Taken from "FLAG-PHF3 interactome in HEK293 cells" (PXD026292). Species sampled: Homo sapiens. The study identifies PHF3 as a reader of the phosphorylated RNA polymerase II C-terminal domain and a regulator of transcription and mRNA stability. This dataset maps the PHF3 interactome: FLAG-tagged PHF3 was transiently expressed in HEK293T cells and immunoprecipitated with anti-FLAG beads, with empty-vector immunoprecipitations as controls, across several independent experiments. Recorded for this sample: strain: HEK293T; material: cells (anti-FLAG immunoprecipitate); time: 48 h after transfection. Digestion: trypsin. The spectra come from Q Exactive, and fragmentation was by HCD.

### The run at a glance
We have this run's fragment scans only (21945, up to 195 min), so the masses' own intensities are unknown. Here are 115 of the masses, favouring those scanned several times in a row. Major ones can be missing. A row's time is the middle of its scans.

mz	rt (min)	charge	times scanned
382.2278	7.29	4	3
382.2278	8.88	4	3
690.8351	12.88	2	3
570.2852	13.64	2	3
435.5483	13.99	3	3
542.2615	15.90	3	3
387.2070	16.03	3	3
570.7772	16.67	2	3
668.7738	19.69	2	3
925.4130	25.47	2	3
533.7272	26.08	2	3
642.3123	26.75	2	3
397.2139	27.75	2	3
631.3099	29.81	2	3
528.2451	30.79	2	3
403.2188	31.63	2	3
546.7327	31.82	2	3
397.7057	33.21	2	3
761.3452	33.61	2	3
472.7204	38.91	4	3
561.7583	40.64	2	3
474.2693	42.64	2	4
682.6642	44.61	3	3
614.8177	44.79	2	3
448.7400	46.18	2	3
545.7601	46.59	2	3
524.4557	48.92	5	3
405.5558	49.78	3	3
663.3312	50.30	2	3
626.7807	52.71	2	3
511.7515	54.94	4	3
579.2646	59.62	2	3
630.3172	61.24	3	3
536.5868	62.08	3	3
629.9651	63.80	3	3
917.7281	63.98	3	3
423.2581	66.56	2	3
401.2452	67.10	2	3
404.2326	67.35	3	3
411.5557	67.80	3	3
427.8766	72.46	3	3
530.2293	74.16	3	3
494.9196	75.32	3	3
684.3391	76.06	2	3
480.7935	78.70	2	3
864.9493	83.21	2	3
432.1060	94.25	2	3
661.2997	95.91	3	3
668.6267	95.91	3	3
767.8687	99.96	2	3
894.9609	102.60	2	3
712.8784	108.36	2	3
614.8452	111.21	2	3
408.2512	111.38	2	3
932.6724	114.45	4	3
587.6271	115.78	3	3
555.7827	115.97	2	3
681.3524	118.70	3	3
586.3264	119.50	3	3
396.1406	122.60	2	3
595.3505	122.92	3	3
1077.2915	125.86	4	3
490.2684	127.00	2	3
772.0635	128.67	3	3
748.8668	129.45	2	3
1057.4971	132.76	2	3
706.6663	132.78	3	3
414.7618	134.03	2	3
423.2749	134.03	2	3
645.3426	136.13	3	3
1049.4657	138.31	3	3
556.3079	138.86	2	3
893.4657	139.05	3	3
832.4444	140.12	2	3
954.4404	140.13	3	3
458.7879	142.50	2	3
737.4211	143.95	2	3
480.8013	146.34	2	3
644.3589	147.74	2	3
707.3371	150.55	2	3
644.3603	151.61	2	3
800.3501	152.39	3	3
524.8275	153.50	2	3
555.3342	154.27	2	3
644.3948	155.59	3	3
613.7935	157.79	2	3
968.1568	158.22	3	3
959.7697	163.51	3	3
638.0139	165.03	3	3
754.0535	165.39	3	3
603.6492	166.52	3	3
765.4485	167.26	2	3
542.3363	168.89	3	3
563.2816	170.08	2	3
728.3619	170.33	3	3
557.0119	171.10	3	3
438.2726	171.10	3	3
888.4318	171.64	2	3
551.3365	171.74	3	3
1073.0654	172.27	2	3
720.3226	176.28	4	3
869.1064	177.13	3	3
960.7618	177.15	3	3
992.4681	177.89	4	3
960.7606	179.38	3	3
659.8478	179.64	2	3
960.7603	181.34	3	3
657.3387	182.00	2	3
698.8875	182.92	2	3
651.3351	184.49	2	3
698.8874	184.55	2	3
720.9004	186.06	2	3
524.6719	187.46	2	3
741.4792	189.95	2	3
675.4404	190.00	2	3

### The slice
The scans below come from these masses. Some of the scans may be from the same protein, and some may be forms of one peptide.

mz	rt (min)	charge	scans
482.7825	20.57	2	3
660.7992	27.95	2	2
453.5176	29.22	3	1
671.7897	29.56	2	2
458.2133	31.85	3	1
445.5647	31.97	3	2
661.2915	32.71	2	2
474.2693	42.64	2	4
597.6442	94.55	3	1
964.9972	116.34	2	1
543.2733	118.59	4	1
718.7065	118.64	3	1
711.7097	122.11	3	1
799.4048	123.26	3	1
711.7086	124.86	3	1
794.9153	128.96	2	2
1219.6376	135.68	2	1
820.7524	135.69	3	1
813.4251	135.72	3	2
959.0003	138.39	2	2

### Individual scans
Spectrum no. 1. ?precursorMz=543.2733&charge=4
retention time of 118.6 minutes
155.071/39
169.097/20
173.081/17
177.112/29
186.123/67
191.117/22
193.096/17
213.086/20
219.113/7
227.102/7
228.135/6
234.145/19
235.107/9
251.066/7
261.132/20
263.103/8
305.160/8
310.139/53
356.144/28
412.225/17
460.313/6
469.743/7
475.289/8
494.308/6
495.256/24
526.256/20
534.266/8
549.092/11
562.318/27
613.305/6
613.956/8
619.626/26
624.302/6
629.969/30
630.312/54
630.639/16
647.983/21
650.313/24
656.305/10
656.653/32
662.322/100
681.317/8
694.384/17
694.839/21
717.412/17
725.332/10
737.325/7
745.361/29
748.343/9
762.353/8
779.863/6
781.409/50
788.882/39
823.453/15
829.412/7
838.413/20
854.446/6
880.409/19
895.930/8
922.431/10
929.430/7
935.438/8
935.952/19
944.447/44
Peptide: GKPPDVSTEAFLTNLSIQSK, carrying a calcium ion in place of two protons (+37.947 Da) at an undetermined site
Est. probability: 0.90
Protein: PHD finger protein 3 (PHF3, Q92576)
Assignments:
| m/z | ion |
|---|---|
| 169.097 | b2-17 |
| 186.123 | b2 |
| 234.145 | y2 |
| 310.139 | internal PPD |
| 475.289 | y4 |
| 495.256 | b5 |
| 562.318 | y5 |
| 694.839 | y12^2 |
| 745.361 | y13^2 |
| 748.343 | b14^2 |
| 788.882 | y14^2 |
| 829.412 | y15-18^2 |
| 838.413 | y15^2 |
| 895.930 | y16^2 |
| 935.438 | y17-18^2 |
| 944.447 | y17^2 |

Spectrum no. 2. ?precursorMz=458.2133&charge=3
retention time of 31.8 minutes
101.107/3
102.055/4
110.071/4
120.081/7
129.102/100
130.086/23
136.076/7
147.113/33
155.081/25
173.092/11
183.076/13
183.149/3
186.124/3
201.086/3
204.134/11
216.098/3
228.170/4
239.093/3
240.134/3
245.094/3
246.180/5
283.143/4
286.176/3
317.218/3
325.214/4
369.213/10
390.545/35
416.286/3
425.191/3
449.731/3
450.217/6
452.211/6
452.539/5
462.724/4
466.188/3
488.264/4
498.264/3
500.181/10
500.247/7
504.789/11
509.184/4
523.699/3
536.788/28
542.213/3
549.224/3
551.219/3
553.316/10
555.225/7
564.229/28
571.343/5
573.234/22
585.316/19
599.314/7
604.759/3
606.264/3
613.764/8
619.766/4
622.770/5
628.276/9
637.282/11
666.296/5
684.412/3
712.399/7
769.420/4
Peptide: VKVDNISESTDK with a calcium ion in place of two protons (+37.947 Da) (unlocalised)
Est. probability: 0.90
Protein: PHD finger protein 3 (PHF3, Q92576)
Assignments:
| m/z | ion |
|---|---|
| 101.107 | Imm-K |
| 102.055 | Imm-E |
| 129.102 | y1-18 |
| 130.086 | y1-17 |
| 147.113 | y1 |
| 173.092 | y3-18^2 |
| 228.170 | b2 |
| 425.191 | y11^3 |
| 450.217 | y4 |
| 452.211 | parent-18^3 |
| 452.539 | parent-17^3 |
| 523.699 | y9^2 |
| 564.229 | y10-18^2 |
| 573.234 | y10^2 |
| 604.759 | b11-18^2 |
| 613.764 | b11^2 |
| 628.276 | y11-18^2 |
| 637.282 | y11^2 |
| 666.296 | y6 |

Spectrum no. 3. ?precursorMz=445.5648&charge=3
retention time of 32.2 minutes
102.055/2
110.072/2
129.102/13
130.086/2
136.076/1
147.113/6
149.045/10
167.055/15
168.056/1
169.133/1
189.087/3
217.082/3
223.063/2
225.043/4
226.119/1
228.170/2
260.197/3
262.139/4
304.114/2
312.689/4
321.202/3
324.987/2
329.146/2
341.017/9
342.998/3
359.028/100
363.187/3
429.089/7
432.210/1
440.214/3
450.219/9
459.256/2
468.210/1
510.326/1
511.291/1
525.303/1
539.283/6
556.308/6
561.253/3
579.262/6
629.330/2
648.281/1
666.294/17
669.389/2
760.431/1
Against scan 2, this peptide measures about 37.95 Da lighter. Recurring here: scan 2's b2, y1, y4 and y6.
Peptide: VKVDNISESTDK
Est. probability: 0.99
Protein: PHD finger protein 3 (PHF3, Q92576)
Assignments:
| m/z | ion |
|---|---|
| 102.055 | Imm-E |
| 129.102 | y1-18 |
| 130.086 | y1-17 |
| 147.113 | y1 |
| 228.170 | b2 |
| 262.139 | y2 |
| 304.114 | internal SES |
| 329.146 | internal VDN |
| 363.187 | y3 |
| 432.210 | y4-18 |
| 450.219 | y4 |
| 539.283 | b5-17 |
| 556.308 | b5 |
| 561.253 | y5-18 |
| 579.262 | y5 |
| 648.281 | y6-18 |
| 666.294 | y6 |
| 669.389 | b6 |

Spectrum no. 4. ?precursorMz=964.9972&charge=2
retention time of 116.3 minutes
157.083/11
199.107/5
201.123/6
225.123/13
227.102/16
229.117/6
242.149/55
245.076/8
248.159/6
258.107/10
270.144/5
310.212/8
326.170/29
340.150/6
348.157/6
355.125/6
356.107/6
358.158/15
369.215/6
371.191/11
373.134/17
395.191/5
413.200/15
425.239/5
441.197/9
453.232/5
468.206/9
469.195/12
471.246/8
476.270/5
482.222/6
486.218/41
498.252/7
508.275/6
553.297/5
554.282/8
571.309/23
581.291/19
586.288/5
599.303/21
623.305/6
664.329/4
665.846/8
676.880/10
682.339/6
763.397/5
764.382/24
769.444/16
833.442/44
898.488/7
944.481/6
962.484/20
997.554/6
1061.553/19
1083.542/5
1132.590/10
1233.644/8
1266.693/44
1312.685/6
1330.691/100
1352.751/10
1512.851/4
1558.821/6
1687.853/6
Peptide: LQEDLPTAVEPLM(ox)EVTK
Est. probability: 0.99
Protein: PHD finger protein 3 (PHF3, Q92576)
Assignments:
| m/z | ion |
|---|---|
| 199.107 | internal PT |
| 201.123 | internal VT |
| 225.123 | b2-17 |
| 227.102 | internal EP |
| 229.117 | internal DL |
| 242.149 | b2 |
| 245.076 | internal ED |
| 248.159 | y2 |
| 258.107 | internal QE |
| 270.144 | internal PTA |
| 326.170 | internal DLP |
| 340.150 | internal EDL-18 |
| 355.125 | internal QED-18 |
| 358.158 | internal EDL |
| 369.215 | internal PTAV |
| 371.191 | b3 |
| 373.134 | internal QED |
| 468.206 | b4-18 |
| 469.195 | b4-17 |
| 476.270 | y4 |
| 486.218 | b4 |
| 498.252 | internal PTAVE |
| 571.309 | a5 |
| 581.291 | b5-18 |
| 586.288 | internal PLM(ox)EV |
| 599.303 | b5 |
| 623.305 | y5 |
| 665.846 | y12^2 |
| 769.444 | y7-64 |
| 833.442 | y7 |
| 898.488 | y8-64 |
| 944.481 | y8-18 |
| 962.484 | y8 |
| 997.554 | y9-64 |
| 1061.553 | y9 |
| 1132.590 | y10 |
| 1233.644 | y11 |
| 1266.693 | y12-64 |
| 1312.685 | y12-18 |
| 1330.691 | y12 |
| 1687.853 | y15 |

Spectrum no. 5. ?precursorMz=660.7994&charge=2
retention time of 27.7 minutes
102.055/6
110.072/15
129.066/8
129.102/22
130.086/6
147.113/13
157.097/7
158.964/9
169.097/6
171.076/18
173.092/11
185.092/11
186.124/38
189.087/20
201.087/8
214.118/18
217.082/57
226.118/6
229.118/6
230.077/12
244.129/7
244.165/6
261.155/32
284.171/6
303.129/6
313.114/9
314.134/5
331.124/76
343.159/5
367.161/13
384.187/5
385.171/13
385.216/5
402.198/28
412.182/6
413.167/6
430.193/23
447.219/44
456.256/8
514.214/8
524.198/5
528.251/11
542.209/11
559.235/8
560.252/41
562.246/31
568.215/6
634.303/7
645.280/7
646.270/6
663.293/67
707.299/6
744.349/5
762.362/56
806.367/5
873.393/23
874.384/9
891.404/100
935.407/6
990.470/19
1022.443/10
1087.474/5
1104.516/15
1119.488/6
Peptide: TDNVEVTDGENK
Est. probability: 0.99
Protein: PHD finger protein 3 (PHF3, Q92576)
Assignments:
| m/z | ion |
|---|---|
| 102.055 | Imm-E |
| 129.102 | y1-18 |
| 130.086 | y1-17 |
| 147.113 | y1 |
| 186.124 | internal NV-28 |
| 189.087 | a2 |
| 214.118 | internal NV |
| 217.082 | b2 |
| 229.118 | internal VE |
| 230.077 | internal DN |
| 244.129 | y2-17 |
| 261.155 | y2 |
| 303.129 | a3 |
| 313.114 | b3-18 |
| 331.124 | b3 |
| 343.159 | internal NVE |
| 402.198 | a4 |
| 412.182 | b4-18 |
| 413.167 | b4-17 |
| 430.193 | b4 |
| 447.219 | y4 |
| 542.209 | b5-17 |
| 559.235 | b5 |
| 562.246 | y5 |
| 645.280 | y6-18 |
| 646.270 | y6-17 |
| 663.293 | y6 |
| 744.349 | y7-18 |
| 762.362 | y7 |
| 873.393 | y8-18 |
| 874.384 | b8 |
| 891.404 | y8 |
| 990.470 | y9 |
| 1104.516 | y10 |

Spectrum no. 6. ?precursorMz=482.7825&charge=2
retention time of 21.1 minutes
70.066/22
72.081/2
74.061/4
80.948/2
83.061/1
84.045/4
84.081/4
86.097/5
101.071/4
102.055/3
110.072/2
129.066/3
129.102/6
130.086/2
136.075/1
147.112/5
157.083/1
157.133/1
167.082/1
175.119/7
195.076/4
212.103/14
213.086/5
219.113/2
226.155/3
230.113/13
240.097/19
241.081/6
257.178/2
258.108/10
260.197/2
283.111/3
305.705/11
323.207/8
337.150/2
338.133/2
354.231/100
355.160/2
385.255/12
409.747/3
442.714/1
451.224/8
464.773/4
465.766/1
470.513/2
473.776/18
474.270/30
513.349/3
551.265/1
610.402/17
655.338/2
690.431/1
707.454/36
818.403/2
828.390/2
Peptide: QEPPKPLR
Est. probability: 0.99
Protein: PHD finger protein 3 (PHF3, Q92576)
Assignments:
| m/z | ion |
|---|---|
| 70.066 | Imm-P |
| 84.045 | Imm-E-18 |
| 84.081 | Imm-K-17 |
| 86.097 | Imm-L/I |
| 101.071 | a1 |
| 102.055 | Imm-E |
| 175.119 | y1 |
| 226.155 | internal PK |
| 230.113 | a2 |
| 240.097 | b2-18 |
| 241.081 | b2-17 |
| 257.178 | y4^2 |
| 258.108 | b2 |
| 305.705 | y5^2 |
| 323.207 | internal PPK |
| 337.150 | b3-18 |
| 338.133 | b3-17 |
| 354.231 | y6^2 |
| 355.160 | b3 |
| 385.255 | y3 |
| 409.747 | y7-18^2 |
| 473.776 | parent-18^2 |
| 474.270 | parent-17^2 |
| 513.349 | y4 |
| 610.402 | y5 |
| 690.431 | y6-17 |
| 707.454 | y6 |

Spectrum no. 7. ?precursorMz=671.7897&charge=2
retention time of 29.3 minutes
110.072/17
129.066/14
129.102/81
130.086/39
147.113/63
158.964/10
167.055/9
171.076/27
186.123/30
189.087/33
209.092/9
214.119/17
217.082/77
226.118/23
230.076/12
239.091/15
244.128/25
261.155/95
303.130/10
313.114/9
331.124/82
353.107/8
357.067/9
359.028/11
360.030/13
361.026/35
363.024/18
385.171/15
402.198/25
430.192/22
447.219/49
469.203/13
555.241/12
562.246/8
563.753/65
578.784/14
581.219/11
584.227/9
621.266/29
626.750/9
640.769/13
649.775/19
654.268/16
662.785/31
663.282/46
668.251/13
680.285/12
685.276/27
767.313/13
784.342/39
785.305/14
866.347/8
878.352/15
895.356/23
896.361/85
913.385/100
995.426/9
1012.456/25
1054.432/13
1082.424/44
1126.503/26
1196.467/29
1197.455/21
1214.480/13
Relative to scan 5, this peptide measures about 21.98 Da heavier. Shared peaks include that scan's b2, b3, b4, y1, y2, y4 and y5. Moved by the same mass: scan 5's b5 to 581.219, b8 to 896.361, y8 to 913.385, y9 to 1012.456, y10 to 1126.503.
Peptide: TDNVEVTDGENK with a sodium ion in place of a proton (+21.982 Da) (unlocalised)
Est. probability: 0.90
Protein: PHD finger protein 3 (PHF3, Q92576)
Assignments:
| m/z | ion |
|---|---|
| 129.102 | y1-18 |
| 130.086 | y1-17 |
| 147.113 | y1 |
| 186.123 | internal NV-28 |
| 189.087 | a2 |
| 214.119 | internal NV |
| 217.082 | b2 |
| 230.076 | internal DN |
| 244.128 | y2-17 |
| 261.155 | y2 |
| 303.130 | a3 |
| 313.114 | b3-18 |
| 331.124 | b3 |
| 402.198 | a4 |
| 430.192 | b4 |
| 447.219 | y4 |
| 555.241 | y10-17^2 |
| 562.246 | y5 |
| 563.753 | y10^2 |
| 581.219 | b5 |
| 621.266 | y11^2 |
| 662.785 | parent-18^2 |
| 663.282 | parent-18^2 isotope |
| 680.285 | b6 |
| 878.352 | b8-18 |
| 896.361 | b8 |
| 913.385 | y8 |
| 995.426 | y9-17 |
| 1012.456 | y9 |
| 1054.432 | a10 |
| 1082.424 | b10 |
| 1126.503 | y10 |
| 1196.467 | b11 |

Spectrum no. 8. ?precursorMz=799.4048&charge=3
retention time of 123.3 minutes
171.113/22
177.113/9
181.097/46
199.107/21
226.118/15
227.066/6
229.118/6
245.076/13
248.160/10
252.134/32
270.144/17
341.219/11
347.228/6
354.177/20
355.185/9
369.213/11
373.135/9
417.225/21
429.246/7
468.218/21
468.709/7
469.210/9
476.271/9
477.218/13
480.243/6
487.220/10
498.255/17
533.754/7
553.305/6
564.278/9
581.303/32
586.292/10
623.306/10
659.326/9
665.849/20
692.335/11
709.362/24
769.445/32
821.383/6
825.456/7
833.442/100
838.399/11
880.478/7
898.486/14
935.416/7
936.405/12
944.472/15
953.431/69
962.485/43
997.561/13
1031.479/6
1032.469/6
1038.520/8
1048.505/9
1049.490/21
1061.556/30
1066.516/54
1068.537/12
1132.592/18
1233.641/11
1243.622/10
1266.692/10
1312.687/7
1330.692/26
Against scan 4, the neutral mass is about 467.21 Da heavier. Recurring here: that scan's y5, y7, y8, y9, y10, y11, y12 and y12^2. Moved by the same mass: scan 4's b2 to 709.362 (b6 here), b3 to 838.399 (b7 here), b4 to 953.431 (b8 here), b5 to 1066.516 (b9 here).
Peptide: PQQNLQEDLPTAVEPLM(ox)EVTK
Est. probability: 0.99
Protein: PHD finger protein 3 (PHF3, Q92576)
Assignments:
| m/z | ion |
|---|---|
| 171.113 | internal AV |
| 181.097 | internal PT-18 |
| 199.107 | internal PT |
| 226.118 | b2 |
| 227.066 | internal ED-18 |
| 229.118 | internal DL |
| 245.076 | internal ED |
| 248.160 | y2 |
| 252.134 | internal PTA-18 |
| 270.144 | internal PTA |
| 347.228 | y3 |
| 354.177 | b3 |
| 369.213 | internal PTAV |
| 373.135 | internal QED |
| 417.225 | y7^2 |
| 468.218 | b4 |
| 476.271 | y4 |
| 487.220 | internal EPLM(ox) |
| 498.255 | internal PTAVE |
| 553.305 | a5 |
| 564.278 | b5-17 |
| 581.303 | b5 |
| 586.292 | internal PLM(ox)EV |
| 623.306 | y5 |
| 665.849 | y12^2 |
| 692.335 | b6-17 |
| 709.362 | b6 |
| 769.445 | y7-64 |
| 821.383 | b7-17 |
| 833.442 | y7 |
| 838.399 | b7 |
| 898.486 | y8-64 |
| 935.416 | b8-18 |
| 936.405 | b8-17 |
| 944.472 | y8-18 |
| 953.431 | b8 |
| 962.485 | y8 |
| 997.561 | y9-64 |
| 1038.520 | a9 |
| 1048.505 | b9-18 |
| 1049.490 | b9-17 |
| 1061.556 | y9 |
| 1066.516 | b9 |
| 1132.592 | y10 |
| 1233.641 | y11 |
| 1266.692 | y12-64 |
| 1312.687 | y12-18 |
| 1330.692 | y12 |

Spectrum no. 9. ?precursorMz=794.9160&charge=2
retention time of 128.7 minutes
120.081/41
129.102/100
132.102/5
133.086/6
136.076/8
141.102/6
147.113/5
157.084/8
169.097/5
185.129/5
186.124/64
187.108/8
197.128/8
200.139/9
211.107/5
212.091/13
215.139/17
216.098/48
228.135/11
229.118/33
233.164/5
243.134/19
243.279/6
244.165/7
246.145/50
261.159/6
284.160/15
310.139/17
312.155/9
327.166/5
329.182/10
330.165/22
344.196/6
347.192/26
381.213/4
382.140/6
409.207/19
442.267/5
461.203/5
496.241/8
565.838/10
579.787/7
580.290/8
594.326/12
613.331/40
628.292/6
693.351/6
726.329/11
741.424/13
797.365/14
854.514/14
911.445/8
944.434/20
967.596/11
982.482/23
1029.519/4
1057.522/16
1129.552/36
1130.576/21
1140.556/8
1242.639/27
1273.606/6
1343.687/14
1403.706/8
Peptide: GKPPDVSTEAFLTNL
Est. probability: 0.99
Protein: PHD finger protein 3 (PHF3, Q92576)
Assignments:
| m/z | ion |
|---|---|
| 120.081 | Imm-F |
| 132.102 | y1 |
| 169.097 | b2-17 |
| 186.124 | b2 |
| 228.135 | y2-18 |
| 229.118 | y2-17 |
| 246.145 | y2 |
| 310.139 | internal PPD |
| 312.155 | internal PDV |
| 329.182 | y3-18 |
| 330.165 | y3-17 |
| 347.192 | y3 |
| 409.207 | internal PPDV |
| 442.267 | y4-18 |
| 496.241 | internal PPDVS |
| 594.326 | b6 |
| 911.445 | b9 |
| 982.482 | b10 |
| 1129.552 | b11 |
| 1242.639 | b12 |
| 1343.687 | b13 |
| 1403.706 | y13 |

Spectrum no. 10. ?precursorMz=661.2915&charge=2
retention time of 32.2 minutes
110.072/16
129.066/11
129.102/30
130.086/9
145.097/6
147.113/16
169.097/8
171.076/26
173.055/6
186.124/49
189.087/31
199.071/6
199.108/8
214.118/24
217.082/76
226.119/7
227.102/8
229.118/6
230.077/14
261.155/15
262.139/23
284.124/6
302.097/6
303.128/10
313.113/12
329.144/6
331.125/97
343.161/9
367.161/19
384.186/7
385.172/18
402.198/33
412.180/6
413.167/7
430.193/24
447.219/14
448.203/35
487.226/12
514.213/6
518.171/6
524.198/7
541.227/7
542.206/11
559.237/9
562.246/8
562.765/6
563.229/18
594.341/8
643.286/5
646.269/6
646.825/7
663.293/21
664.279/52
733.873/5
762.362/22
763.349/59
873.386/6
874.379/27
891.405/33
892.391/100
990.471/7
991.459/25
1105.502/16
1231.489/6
Compared with scan 5, the neutral mass is about 0.98 Da heavier. Shared peaks include that scan's b2, b3, b4, b5, b8 and y1. Moved by the same mass: that scan's y2 to 262.139, y4 to 448.203, y5 to 563.229, y6 to 664.279, y7 to 763.349.
Peptide: TDNVEVTDGEN(deam)K
Est. probability: 0.80
Protein: PHD finger protein 3 (PHF3, Q92576), if the peptide is right
Assignments:
| m/z | ion |
|---|---|
| 129.102 | y1-18 |
| 130.086 | y1-17 |
| 147.113 | y1 |
| 173.055 | internal DG |
| 186.124 | internal NV-28 |
| 189.087 | a2 |
| 199.071 | b2-18 |
| 214.118 | internal NV |
| 217.082 | b2 |
| 229.118 | internal VE |
| 230.077 | internal DN |
| 262.139 | y2 |
| 302.097 | internal DGE |
| 303.128 | a3 |
| 313.113 | b3-18 |
| 329.144 | internal DNV |
| 331.125 | b3 |
| 343.161 | internal NVE |
| 402.198 | a4 |
| 412.180 | b4-18 |
| 413.167 | b4-17 |
| 430.193 | b4 |
| 448.203 | y4 |
| 487.226 | y9-18^2 |
| 541.227 | b5-18 |
| 542.206 | b5-17 |
| 559.237 | b5 |
| 563.229 | y5 |
| 646.269 | y6-18 |
| 664.279 | y6 |
| 763.349 | y7 |
| 874.379 | b8 |
| 892.391 | y8 |
| 991.459 | y9 |
| 1105.502 | y10 |

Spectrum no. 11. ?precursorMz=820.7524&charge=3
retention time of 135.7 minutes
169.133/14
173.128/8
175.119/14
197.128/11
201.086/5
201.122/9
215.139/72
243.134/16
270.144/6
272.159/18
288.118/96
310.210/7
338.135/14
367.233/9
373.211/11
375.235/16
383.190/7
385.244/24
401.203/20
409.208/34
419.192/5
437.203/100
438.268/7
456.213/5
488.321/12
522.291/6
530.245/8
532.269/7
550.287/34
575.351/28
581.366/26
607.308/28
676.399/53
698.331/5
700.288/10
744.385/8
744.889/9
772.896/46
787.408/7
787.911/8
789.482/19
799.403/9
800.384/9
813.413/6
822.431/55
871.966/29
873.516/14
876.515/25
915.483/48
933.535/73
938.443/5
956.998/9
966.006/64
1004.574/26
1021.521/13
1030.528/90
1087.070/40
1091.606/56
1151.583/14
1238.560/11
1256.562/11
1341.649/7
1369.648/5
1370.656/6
Peptide: no peptide assigned

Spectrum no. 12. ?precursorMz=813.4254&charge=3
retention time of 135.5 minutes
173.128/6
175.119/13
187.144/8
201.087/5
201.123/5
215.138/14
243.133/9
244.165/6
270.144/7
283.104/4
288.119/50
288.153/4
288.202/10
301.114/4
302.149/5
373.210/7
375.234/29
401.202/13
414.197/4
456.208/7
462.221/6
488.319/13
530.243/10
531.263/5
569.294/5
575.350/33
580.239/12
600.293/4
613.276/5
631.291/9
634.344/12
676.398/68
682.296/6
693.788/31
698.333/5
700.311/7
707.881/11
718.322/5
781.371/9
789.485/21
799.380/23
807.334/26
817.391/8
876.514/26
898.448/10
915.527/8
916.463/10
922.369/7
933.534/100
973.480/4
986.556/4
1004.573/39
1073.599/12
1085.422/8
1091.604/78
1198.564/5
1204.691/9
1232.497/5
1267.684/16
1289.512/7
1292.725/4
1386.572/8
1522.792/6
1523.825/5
Peptide: SAEIETSVVGSSSISAGSLTSLSLR
Est. probability: 0.99
Protein: PHD finger protein 3 (PHF3, Q92576)
Assignments:
| m/z | ion |
|---|---|
| 173.128 | internal SI-28 |
| 175.119 | y1 |
| 187.144 | internal LT-28 |
| 201.087 | internal AE |
| 201.123 | internal SI |
| 215.138 | internal LT |
| 243.133 | internal EI |
| 270.144 | internal TSV-18 |
| 288.119 | b3 |
| 288.153 | internal TSV |
| 288.202 | y2 |
| 373.210 | a4 |
| 375.234 | y3 |
| 401.202 | b4 |
| 488.319 | y4 |
| 530.243 | b5 |
| 575.350 | y5 |
| 613.276 | b6-18 |
| 631.291 | b6 |
| 676.398 | y6 |
| 700.311 | b7-18 |
| 718.322 | b7 |
| 789.485 | y7 |
| 799.380 | b8-18 |
| 817.391 | b8 |
| 876.514 | y8 |
| 898.448 | b9-18 |
| 915.527 | y9-18 |
| 916.463 | b9 |
| 933.534 | y9 |
| 973.480 | b10 |
| 986.556 | y10-18 |
| 1004.573 | y10 |
| 1073.599 | y11-18 |
| 1091.604 | y11 |
| 1204.691 | y12 |
| 1522.792 | y16 |

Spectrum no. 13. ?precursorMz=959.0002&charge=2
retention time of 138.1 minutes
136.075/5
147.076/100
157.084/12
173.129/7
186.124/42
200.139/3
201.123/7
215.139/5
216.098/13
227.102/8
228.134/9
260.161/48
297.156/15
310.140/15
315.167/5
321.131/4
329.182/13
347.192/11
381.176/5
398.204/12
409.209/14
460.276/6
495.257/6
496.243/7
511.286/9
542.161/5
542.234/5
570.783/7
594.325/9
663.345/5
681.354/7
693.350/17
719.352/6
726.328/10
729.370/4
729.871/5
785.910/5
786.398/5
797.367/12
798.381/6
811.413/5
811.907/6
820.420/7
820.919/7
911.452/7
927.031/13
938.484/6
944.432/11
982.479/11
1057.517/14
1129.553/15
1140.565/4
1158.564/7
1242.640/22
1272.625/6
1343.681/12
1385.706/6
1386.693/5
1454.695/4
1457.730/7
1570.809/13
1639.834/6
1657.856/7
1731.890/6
Against scan 9, the neutral mass is about 328.17 Da heavier. Recurring here: that scan's b2, b6, b9, b10, b11, b12 and b13. Moved by the same mass: scan 9's y1 to 460.276 (y4 here), y13 to 1731.890 (y16 here).
Peptide: GKPPDVSTEAFLTNLSIQ
Est. probability: 0.99
Protein: PHD finger protein 3 (PHF3, Q92576)
Assignments:
| m/z | ion |
|---|---|
| 147.076 | y1 |
| 173.129 | internal LS-28 |
| 186.124 | b2 |
| 200.139 | internal NL-28 |
| 201.123 | internal LS |
| 215.139 | internal LT |
| 216.098 | internal TN |
| 228.134 | internal NL |
| 260.161 | y2 |
| 297.156 | internal NLS-18 |
| 310.140 | internal PPD |
| 315.167 | internal NLS |
| 329.182 | y3-18 |
| 347.192 | y3 |
| 409.209 | internal PPDV |
| 460.276 | y4 |
| 495.257 | b5 |
| 496.243 | internal PPDVS |
| 594.325 | b6 |
| 663.345 | b7-18 |
| 681.354 | b7 |
| 729.370 | b14^2 |
| 729.871 | b14^2 isotope |
| 785.910 | b15^2 |
| 820.420 | b16-18^2 |
| 820.919 | b16-17^2 |
| 911.452 | b9 |
| 982.479 | b10 |
| 1129.553 | b11 |
| 1242.640 | b12 |
| 1343.681 | b13 |
| 1457.730 | b14 |
| 1570.809 | b15 |
| 1639.834 | b16-18 |
| 1657.856 | b16 |
| 1731.890 | y16 |

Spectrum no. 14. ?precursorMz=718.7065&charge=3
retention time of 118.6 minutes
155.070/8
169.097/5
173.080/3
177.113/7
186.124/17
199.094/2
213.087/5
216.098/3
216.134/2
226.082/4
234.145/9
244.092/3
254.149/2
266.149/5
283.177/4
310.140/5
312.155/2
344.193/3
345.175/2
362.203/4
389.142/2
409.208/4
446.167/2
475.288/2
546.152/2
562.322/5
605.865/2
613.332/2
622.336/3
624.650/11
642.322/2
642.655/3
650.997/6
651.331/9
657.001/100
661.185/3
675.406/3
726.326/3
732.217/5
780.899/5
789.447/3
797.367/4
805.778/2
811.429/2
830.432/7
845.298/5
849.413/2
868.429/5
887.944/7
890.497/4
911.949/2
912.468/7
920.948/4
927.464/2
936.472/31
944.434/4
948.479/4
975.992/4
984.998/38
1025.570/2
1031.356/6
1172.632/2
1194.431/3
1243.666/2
Peptide: not identified

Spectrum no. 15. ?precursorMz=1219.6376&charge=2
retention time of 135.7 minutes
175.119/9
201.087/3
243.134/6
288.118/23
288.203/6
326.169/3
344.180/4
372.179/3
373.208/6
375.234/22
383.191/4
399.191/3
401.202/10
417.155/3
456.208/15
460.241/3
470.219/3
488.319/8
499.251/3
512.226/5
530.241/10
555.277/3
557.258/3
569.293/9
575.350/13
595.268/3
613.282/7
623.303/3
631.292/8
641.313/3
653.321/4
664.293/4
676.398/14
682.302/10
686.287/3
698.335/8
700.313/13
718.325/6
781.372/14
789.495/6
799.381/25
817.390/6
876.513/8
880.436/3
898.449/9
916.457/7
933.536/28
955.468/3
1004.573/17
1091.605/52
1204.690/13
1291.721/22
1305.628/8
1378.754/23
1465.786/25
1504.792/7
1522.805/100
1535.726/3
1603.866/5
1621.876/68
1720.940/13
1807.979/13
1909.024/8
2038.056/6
The same neutral mass as scan 12, at another charge and at about the same time. The peaks in common include scan 12's y5, y6, y8, y9, y10, y11, y12 and y16.
Peptide: SAEIETSVVGSSSISAGSLTSLSLR
Est. probability: 0.99
Protein: PHD finger protein 3 (PHF3, Q92576)
Assignments:
| m/z | ion |
|---|---|
| 175.119 | y1 |
| 201.087 | internal AE |
| 243.134 | internal EI |
| 288.118 | b3 |
| 288.203 | y2 |
| 326.169 | internal IET-18 |
| 344.180 | internal IET |
| 372.179 | internal EIE |
| 373.208 | a4 |
| 375.234 | y3 |
| 383.191 | b4-18 |
| 401.202 | b4 |
| 488.319 | y4 |
| 530.241 | b5 |
| 575.350 | y5 |
| 613.282 | b6-18 |
| 631.292 | b6 |
| 676.398 | y6 |
| 700.313 | b7-18 |
| 718.325 | b7 |
| 799.381 | b8-18 |
| 817.390 | b8 |
| 876.513 | y8 |
| 898.449 | b9-18 |
| 916.457 | b9 |
| 933.536 | y9 |
| 955.468 | b10-18 |
| 1004.573 | y10 |
| 1091.605 | y11 |
| 1204.690 | y12 |
| 1291.721 | y13 |
| 1378.754 | y14 |
| 1465.786 | y15 |
| 1504.792 | y16-18 |
| 1522.805 | y16 |
| 1603.866 | y17-18 |
| 1621.876 | y17 |
| 1720.940 | y18 |
| 1807.979 | y19 |
| 1909.024 | y20 |
| 2038.056 | y21 |

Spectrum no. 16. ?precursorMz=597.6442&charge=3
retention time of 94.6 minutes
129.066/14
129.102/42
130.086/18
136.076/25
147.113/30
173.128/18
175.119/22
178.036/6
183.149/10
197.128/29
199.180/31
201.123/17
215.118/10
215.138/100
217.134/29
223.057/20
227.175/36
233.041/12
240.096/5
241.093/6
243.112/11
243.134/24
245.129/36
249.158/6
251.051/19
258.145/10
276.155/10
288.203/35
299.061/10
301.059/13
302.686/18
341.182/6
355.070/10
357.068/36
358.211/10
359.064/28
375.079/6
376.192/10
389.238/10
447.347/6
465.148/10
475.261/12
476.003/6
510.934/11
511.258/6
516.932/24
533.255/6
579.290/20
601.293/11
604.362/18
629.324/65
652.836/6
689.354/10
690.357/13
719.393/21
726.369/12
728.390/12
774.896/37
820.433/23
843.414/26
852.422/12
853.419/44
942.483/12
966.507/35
Peptide: EIPFLNEQTN(deam)SKIEK
Est. probability: 0.99
Protein: PHD finger protein 3 (PHF3, Q92576)
Assignments:
| m/z | ion |
|---|---|
| 129.102 | y1-18 |
| 130.086 | y1-17 |
| 147.113 | y1 |
| 215.138 | a2 |
| 243.134 | b2 |
| 258.145 | y2-18 |
| 276.155 | y2 |
| 302.686 | y5^2 |
| 358.211 | internal IPF |
| 389.238 | y3 |
| 516.932 | y13^3 |
| 601.293 | internal PFLNE |
| 604.362 | y5 |
| 652.836 | y11^2 |
| 719.393 | y6 |
| 726.369 | y12^2 |
| 774.896 | y13^2 |
| 820.433 | y7 |
| 843.414 | b7 |

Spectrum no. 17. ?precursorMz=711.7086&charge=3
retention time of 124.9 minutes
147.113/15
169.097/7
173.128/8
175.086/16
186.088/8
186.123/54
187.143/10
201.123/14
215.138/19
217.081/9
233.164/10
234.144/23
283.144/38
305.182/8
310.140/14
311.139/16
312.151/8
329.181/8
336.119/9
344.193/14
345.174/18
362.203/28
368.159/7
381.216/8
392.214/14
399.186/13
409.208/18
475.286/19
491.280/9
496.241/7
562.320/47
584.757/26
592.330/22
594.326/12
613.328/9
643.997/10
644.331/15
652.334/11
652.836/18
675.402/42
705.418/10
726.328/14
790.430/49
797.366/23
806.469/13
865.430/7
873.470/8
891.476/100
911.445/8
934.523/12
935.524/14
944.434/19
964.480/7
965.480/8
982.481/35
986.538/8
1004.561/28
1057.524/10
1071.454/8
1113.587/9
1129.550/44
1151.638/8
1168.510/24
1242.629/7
Compared with scan 1, this peptide measures about 36.96 Da lighter. Recurring here: that scan's b2, y2, y4 and y5.
Peptide: GKPPDVSTEAFLTN(deam)LSIQSK
Est. probability: 0.99
Protein: PHD finger protein 3 (PHF3, Q92576)
Assignments:
| m/z | ion |
|---|---|
| 147.113 | y1 |
| 169.097 | b2-17 |
| 173.128 | internal LS-28 |
| 186.123 | b2 |
| 187.143 | internal LT-28 |
| 201.123 | internal LS |
| 215.138 | internal LT |
| 217.081 | internal TN(deam) |
| 234.144 | y2 |
| 310.140 | internal PPD |
| 329.181 | internal SIQ |
| 344.193 | y3-18 |
| 345.174 | y3-17 |
| 362.203 | y3 |
| 399.186 | internal PDVS |
| 409.208 | internal PPDV |
| 475.286 | y4 |
| 496.241 | internal PPDVS |
| 562.320 | y5 |
| 594.326 | b6 |
| 675.402 | y6 |
| 790.430 | y7 |
| 873.470 | y8-18 |
| 891.476 | y8 |
| 911.445 | b9 |
| 964.480 | b10-18 |
| 965.480 | b10-18 isotope |
| 982.481 | b10 |
| 1004.561 | y9 |
| 1129.550 | b11 |
| 1151.638 | y10 |
| 1242.629 | b12 |

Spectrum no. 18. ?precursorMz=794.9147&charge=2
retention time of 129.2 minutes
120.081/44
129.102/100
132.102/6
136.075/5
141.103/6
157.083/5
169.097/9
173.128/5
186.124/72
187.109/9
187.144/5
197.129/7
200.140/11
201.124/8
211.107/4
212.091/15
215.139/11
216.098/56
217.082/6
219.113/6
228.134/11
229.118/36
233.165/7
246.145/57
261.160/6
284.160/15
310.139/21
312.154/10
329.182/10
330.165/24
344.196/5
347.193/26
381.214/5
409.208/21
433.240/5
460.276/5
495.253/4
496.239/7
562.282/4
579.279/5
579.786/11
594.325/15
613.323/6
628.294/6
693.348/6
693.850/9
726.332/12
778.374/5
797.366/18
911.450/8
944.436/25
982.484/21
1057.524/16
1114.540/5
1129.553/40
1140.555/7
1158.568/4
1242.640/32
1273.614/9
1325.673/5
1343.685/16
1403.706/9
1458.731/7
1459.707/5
Same precursor as scan 9. Shared peaks include that scan's b10, b11, b12, b13, y1, y2, y3 and y13.
Peptide: GKPPDVSTEAFLTNL
Est. probability: 0.99
Protein: PHD finger protein 3 (PHF3, Q92576)
Assignments:
| m/z | ion |
|---|---|
| 120.081 | Imm-F |
| 132.102 | y1 |
| 169.097 | b2-17 |
| 186.124 | b2 |
| 187.109 | internal VS |
| 187.144 | internal LT-28 |
| 197.129 | internal LT-18 |
| 215.139 | internal LT |
| 216.098 | internal TN |
| 219.113 | internal AF |
| 228.134 | y2-18 |
| 229.118 | y2-17 |
| 233.165 | internal FL-28 |
| 246.145 | y2 |
| 261.160 | internal FL |
| 310.139 | internal PPD |
| 312.154 | internal PDV |
| 329.182 | y3-18 |
| 330.165 | y3-17 |
| 347.193 | y3 |
| 409.208 | internal PPDV |
| 460.276 | y4 |
| 495.253 | b5 |
| 496.239 | internal PPDVS |
| 594.325 | b6 |
| 911.450 | b9 |
| 982.484 | b10 |
| 1129.553 | b11 |
| 1242.640 | b12 |
| 1325.673 | b13-18 |
| 1343.685 | b13 |
| 1403.706 | y13 |

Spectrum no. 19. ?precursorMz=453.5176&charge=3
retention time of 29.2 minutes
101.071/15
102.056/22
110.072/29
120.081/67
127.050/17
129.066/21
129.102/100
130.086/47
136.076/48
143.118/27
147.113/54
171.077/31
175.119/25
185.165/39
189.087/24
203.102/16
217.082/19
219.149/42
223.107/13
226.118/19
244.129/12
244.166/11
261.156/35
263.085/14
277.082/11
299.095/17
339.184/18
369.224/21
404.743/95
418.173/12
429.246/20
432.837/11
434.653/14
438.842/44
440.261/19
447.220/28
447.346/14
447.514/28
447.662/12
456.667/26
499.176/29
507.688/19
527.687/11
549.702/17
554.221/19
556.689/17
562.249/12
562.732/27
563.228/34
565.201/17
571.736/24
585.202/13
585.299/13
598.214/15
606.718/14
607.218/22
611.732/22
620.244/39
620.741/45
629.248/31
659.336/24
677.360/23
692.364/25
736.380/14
Compared with scan 5, this peptide measures about 37.95 Da heavier. Recurring here: that scan's b2, y1, y2, y4 and y5.
Peptide: TDNVEVTDGENK with a calcium ion in place of two protons (+37.947 Da) (unlocalised)
Est. probability: 0.90
Protein: PHD finger protein 3 (PHF3, Q92576)
Assignments:
| m/z | ion |
|---|---|
| 102.056 | Imm-E |
| 129.102 | y1-18 |
| 130.086 | y1-17 |
| 147.113 | y1 |
| 189.087 | a2 |
| 217.082 | b2 |
| 244.129 | y2-17 |
| 261.156 | y2 |
| 447.220 | y4 |
| 447.514 | parent-18^3 |
| 456.667 | y8-17^2 |
| 562.249 | y5 |
| 562.732 | y10-18^2 |
| 563.228 | y10-17^2 |
| 571.736 | y10^2 |
| 620.244 | y11-18^2 |
| 620.741 | y11-17^2 |
| 629.248 | y11^2 |

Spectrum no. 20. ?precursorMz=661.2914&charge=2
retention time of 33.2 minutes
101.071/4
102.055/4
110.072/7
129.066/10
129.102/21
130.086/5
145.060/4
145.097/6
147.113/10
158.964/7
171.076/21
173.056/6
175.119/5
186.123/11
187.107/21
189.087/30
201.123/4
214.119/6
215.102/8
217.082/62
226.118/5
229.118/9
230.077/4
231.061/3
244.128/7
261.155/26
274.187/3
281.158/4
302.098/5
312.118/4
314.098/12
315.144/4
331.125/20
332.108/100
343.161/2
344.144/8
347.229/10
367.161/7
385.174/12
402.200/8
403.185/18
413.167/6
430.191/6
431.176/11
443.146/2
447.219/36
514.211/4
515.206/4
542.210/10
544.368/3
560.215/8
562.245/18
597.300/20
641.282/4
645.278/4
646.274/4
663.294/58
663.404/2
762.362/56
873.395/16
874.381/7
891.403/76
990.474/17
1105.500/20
Relative to scan 5, this peptide measures about 0.98 Da heavier. Recurring here: that scan's y1, y2, y4, y5, y6, y7, y8 and y9. Moved by the same mass: scan 5's b3 to 332.108, b4 to 431.176, b5 to 560.215, y10 to 1105.500.
Peptide: TDN(deam)VEVTDGENK
Est. probability: 0.99
Protein: PHD finger protein 3 (PHF3, Q92576)
Assignments:
| m/z | ion |
|---|---|
| 102.055 | Imm-E |
| 129.102 | y1-18 |
| 130.086 | y1-17 |
| 145.060 | internal DG-28 |
| 147.113 | y1 |
| 173.056 | internal DG |
| 187.107 | internal N(deam)V-28 |
| 189.087 | a2 |
| 201.123 | internal VT |
| 215.102 | internal N(deam)V |
| 217.082 | b2 |
| 229.118 | internal VE |
| 231.061 | internal DN(deam) |
| 244.128 | y2-17 |
| 261.155 | y2 |
| 302.098 | internal DGE |
| 314.098 | b3-18 |
| 332.108 | b3 |
| 344.144 | internal N(deam)VE |
| 413.167 | b4-18 |
| 430.191 | y4-17 |
| 431.176 | b4 |
| 447.219 | y4 |
| 542.210 | b5-18 |
| 560.215 | b5 |
| 562.245 | y5 |
| 641.282 | b6-18 |
| 645.278 | y6-18 |
| 663.294 | y6 |
| 762.362 | y7 |
| 873.395 | y8-18 |
| 874.381 | y8-17 |
| 891.403 | y8 |
| 990.474 | y9 |
| 1105.500 | y10 |

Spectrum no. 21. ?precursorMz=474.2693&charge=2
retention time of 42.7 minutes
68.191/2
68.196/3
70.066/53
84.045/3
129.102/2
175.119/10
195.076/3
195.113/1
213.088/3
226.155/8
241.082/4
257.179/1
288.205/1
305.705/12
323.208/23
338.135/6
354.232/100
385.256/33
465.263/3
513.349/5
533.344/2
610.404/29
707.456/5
Compared with scan 6, this peptide measures about 17.03 Da lighter. The peaks in common include scan 6's y1, y3, y4, y4^2, y5, y5^2, y6 and y6^2. Shifted by that mass: that scan's b2 to 241.082, b3 to 338.135.
Peptide: (pyro)-QEPPKPLR
Est. probability: 0.99
Protein: PHD finger protein 3 (PHF3, Q92576)
Assignments:
| m/z | ion |
|---|---|
| 70.066 | Imm-P |
| 84.045 | a1 |
| 175.119 | y1 |
| 195.113 | internal PP |
| 213.088 | a2 |
| 226.155 | internal PK |
| 241.082 | b2 |
| 257.179 | y4^2 |
| 288.205 | y2 |
| 305.705 | y5^2 |
| 323.208 | internal PPK |
| 338.135 | b3 |
| 354.232 | y6^2 |
| 385.256 | y3 |
| 465.263 | parent-18^2 |
| 513.349 | y4 |
| 533.344 | internal PPKPL |
| 610.404 | y5 |
| 707.456 | y6 |

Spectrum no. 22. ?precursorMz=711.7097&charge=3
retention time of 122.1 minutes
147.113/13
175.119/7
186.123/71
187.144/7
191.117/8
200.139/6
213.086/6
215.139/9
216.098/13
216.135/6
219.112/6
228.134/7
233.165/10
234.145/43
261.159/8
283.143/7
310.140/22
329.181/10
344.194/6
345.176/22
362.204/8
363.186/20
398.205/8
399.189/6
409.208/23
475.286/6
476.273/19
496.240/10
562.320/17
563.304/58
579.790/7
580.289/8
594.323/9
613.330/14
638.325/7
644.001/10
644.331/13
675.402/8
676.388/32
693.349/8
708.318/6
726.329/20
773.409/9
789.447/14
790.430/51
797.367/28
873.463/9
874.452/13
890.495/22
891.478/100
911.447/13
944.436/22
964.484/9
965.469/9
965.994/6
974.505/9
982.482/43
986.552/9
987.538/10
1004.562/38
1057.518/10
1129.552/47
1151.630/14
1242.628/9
Same precursor as scan 17, but 3 min earlier. A modification may sit on another residue here, which would move the fragments between the two sites. Recurring here: scan 17's b11, b12, y1, y2, y7, y8, y9 and y10.
Peptide: GKPPDVSTEAFLTNLSIQ(deam)SK
Est. probability: 0.75
Also possible: GKPPDVSTEAFLTN(deam)LSIQSK (0.20)
Protein: PHD finger protein 3 (PHF3, Q92576)
Assignments (first sequence):
| m/z | ion |
|---|---|
| 147.113 | y1 |
| 186.123 | b2 |
| 187.144 | internal LT-28 |
| 191.117 | internal AF-28 |
| 200.139 | internal NL-28 |
| 213.086 | internal PD |
| 215.139 | internal LT |
| 216.098 | internal TN |
| 216.135 | y2-18 |
| 219.112 | internal AF |
| 228.134 | internal NL |
| 233.165 | internal FL-28 |
| 234.145 | y2 |
| 261.159 | internal FL |
| 310.140 | internal PPD |
| 329.181 | internal LTN |
| 345.176 | y3-18 |
| 363.186 | y3 |
| 399.189 | internal PDVS |
| 409.208 | internal PPDV |
| 476.273 | y4 |
| 496.240 | internal PPDVS |
| 563.304 | y5 |
| 594.323 | b6 |
| 676.388 | y6 |
| 773.409 | y7-17 |
| 790.430 | y7 |
| 873.463 | y8-18 |
| 874.452 | y8-17 |
| 891.478 | y8 |
| 911.447 | b9 |
| 965.994 | y18-17^2 |
| 974.505 | y18^2 |
| 982.482 | b10 |
| 986.552 | y9-18 |
| 987.538 | y9-17 |
| 1004.562 | y9 |
| 1129.552 | b11 |
| 1151.630 | y10 |
| 1242.628 | b12 |

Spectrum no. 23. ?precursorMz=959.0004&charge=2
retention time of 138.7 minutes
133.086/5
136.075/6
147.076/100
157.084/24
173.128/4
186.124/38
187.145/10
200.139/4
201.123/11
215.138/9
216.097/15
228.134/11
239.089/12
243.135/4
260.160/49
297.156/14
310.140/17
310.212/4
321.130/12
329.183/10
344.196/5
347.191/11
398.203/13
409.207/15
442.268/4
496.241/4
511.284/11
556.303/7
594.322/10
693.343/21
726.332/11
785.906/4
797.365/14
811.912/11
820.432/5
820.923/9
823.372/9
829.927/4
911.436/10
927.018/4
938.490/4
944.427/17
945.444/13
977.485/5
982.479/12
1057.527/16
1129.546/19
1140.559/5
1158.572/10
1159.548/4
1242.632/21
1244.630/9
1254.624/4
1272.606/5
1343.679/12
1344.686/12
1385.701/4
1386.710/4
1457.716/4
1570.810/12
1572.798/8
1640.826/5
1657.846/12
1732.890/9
Same precursor as scan 13. Shared peaks include scan 13's b13, b14, b15, b15^2, b16, y1, y2 and y3.
Peptide: GKPPDVSTEAFLTNLSIQ
Est. probability: 0.98
Protein: PHD finger protein 3 (PHF3, Q92576)
Assignments:
| m/z | ion |
|---|---|
| 147.076 | y1 |
| 173.128 | internal LS-28 |
| 186.124 | b2 |
| 187.145 | internal LT-28 |
| 200.139 | internal NL-28 |
| 201.123 | internal LS |
| 215.138 | internal LT |
| 216.097 | internal TN |
| 228.134 | internal NL |
| 243.135 | y2-17 |
| 260.160 | y2 |
| 310.140 | internal PPD |
| 329.183 | y3-18 |
| 347.191 | y3 |
| 409.207 | internal PPDV |
| 442.268 | y4-18 |
| 496.241 | internal PPDVS |
| 556.303 | y5-18 |
| 594.322 | b6 |
| 785.906 | b15^2 |
| 911.436 | b9 |
| 982.479 | b10 |
| 1129.546 | b11 |
| 1242.632 | b12 |
| 1343.679 | b13 |
| 1344.686 | b13 isotope |
| 1457.716 | b14 |
| 1570.810 | b15 |
| 1640.826 | b16-17 |
| 1657.846 | b16 |

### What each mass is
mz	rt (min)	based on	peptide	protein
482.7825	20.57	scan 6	QEPPKPLR	PHF3
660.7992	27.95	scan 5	TDNVEVTDGENK	PHF3
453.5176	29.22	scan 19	TDNVEVTDGENK with a calcium ion in place of two protons (+37.947 Da); the site is not settled	PHF3
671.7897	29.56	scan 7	TDNVEVTDGENK with a sodium ion in place of a proton (+21.982 Da); the site is not settled	PHF3
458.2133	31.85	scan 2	VKVDNISESTDK + a calcium ion in place of two protons (+37.947 Da) (site open)	PHF3
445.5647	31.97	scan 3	VKVDNISESTDK	PHF3
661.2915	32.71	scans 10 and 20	TDN(deam)VEVTDGENK	PHF3
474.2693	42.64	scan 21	(pyro)-QEPPKPLR	PHF3
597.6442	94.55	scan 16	EIPFLNEQTN(deam)SKIEK	PHF3
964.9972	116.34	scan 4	LQEDLPTAVEPLM(ox)EVTK	PHF3
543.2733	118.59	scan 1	GKPPDVSTEAFLTNLSIQSK + a calcium ion in place of two protons (+37.947 Da) (site open)	PHF3
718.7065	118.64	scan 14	no label	-
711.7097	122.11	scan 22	GKPPDVSTEAFLTNLSIQ(deam)SK (site uncertain)	PHF3
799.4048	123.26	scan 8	PQQNLQEDLPTAVEPLM(ox)EVTK	PHF3
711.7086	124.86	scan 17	GKPPDVSTEAFLTN(deam)LSIQSK	PHF3
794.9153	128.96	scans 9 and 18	GKPPDVSTEAFLTNL	PHF3
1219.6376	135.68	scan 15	SAEIETSVVGSSSISAGSLTSLSLR	PHF3
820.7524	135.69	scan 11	no label	-
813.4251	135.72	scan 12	SAEIETSVVGSSSISAGSLTSLSLR	PHF3
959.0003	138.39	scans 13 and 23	GKPPDVSTEAFLTNLSIQ	PHF3

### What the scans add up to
- Scans 1, 2, 3, 4, 5, 6, 7, 8, 9, 12, 13, 15, 16, 17, 18, 19, 20, 21, 22 and 23: 10 peptides of PHD finger protein 3 (PHF3, Q92576). These scans cover residues 1413-1441, 1495-1521 and 1525-1581 of its 2039 residues. Scan 10 may belong here too.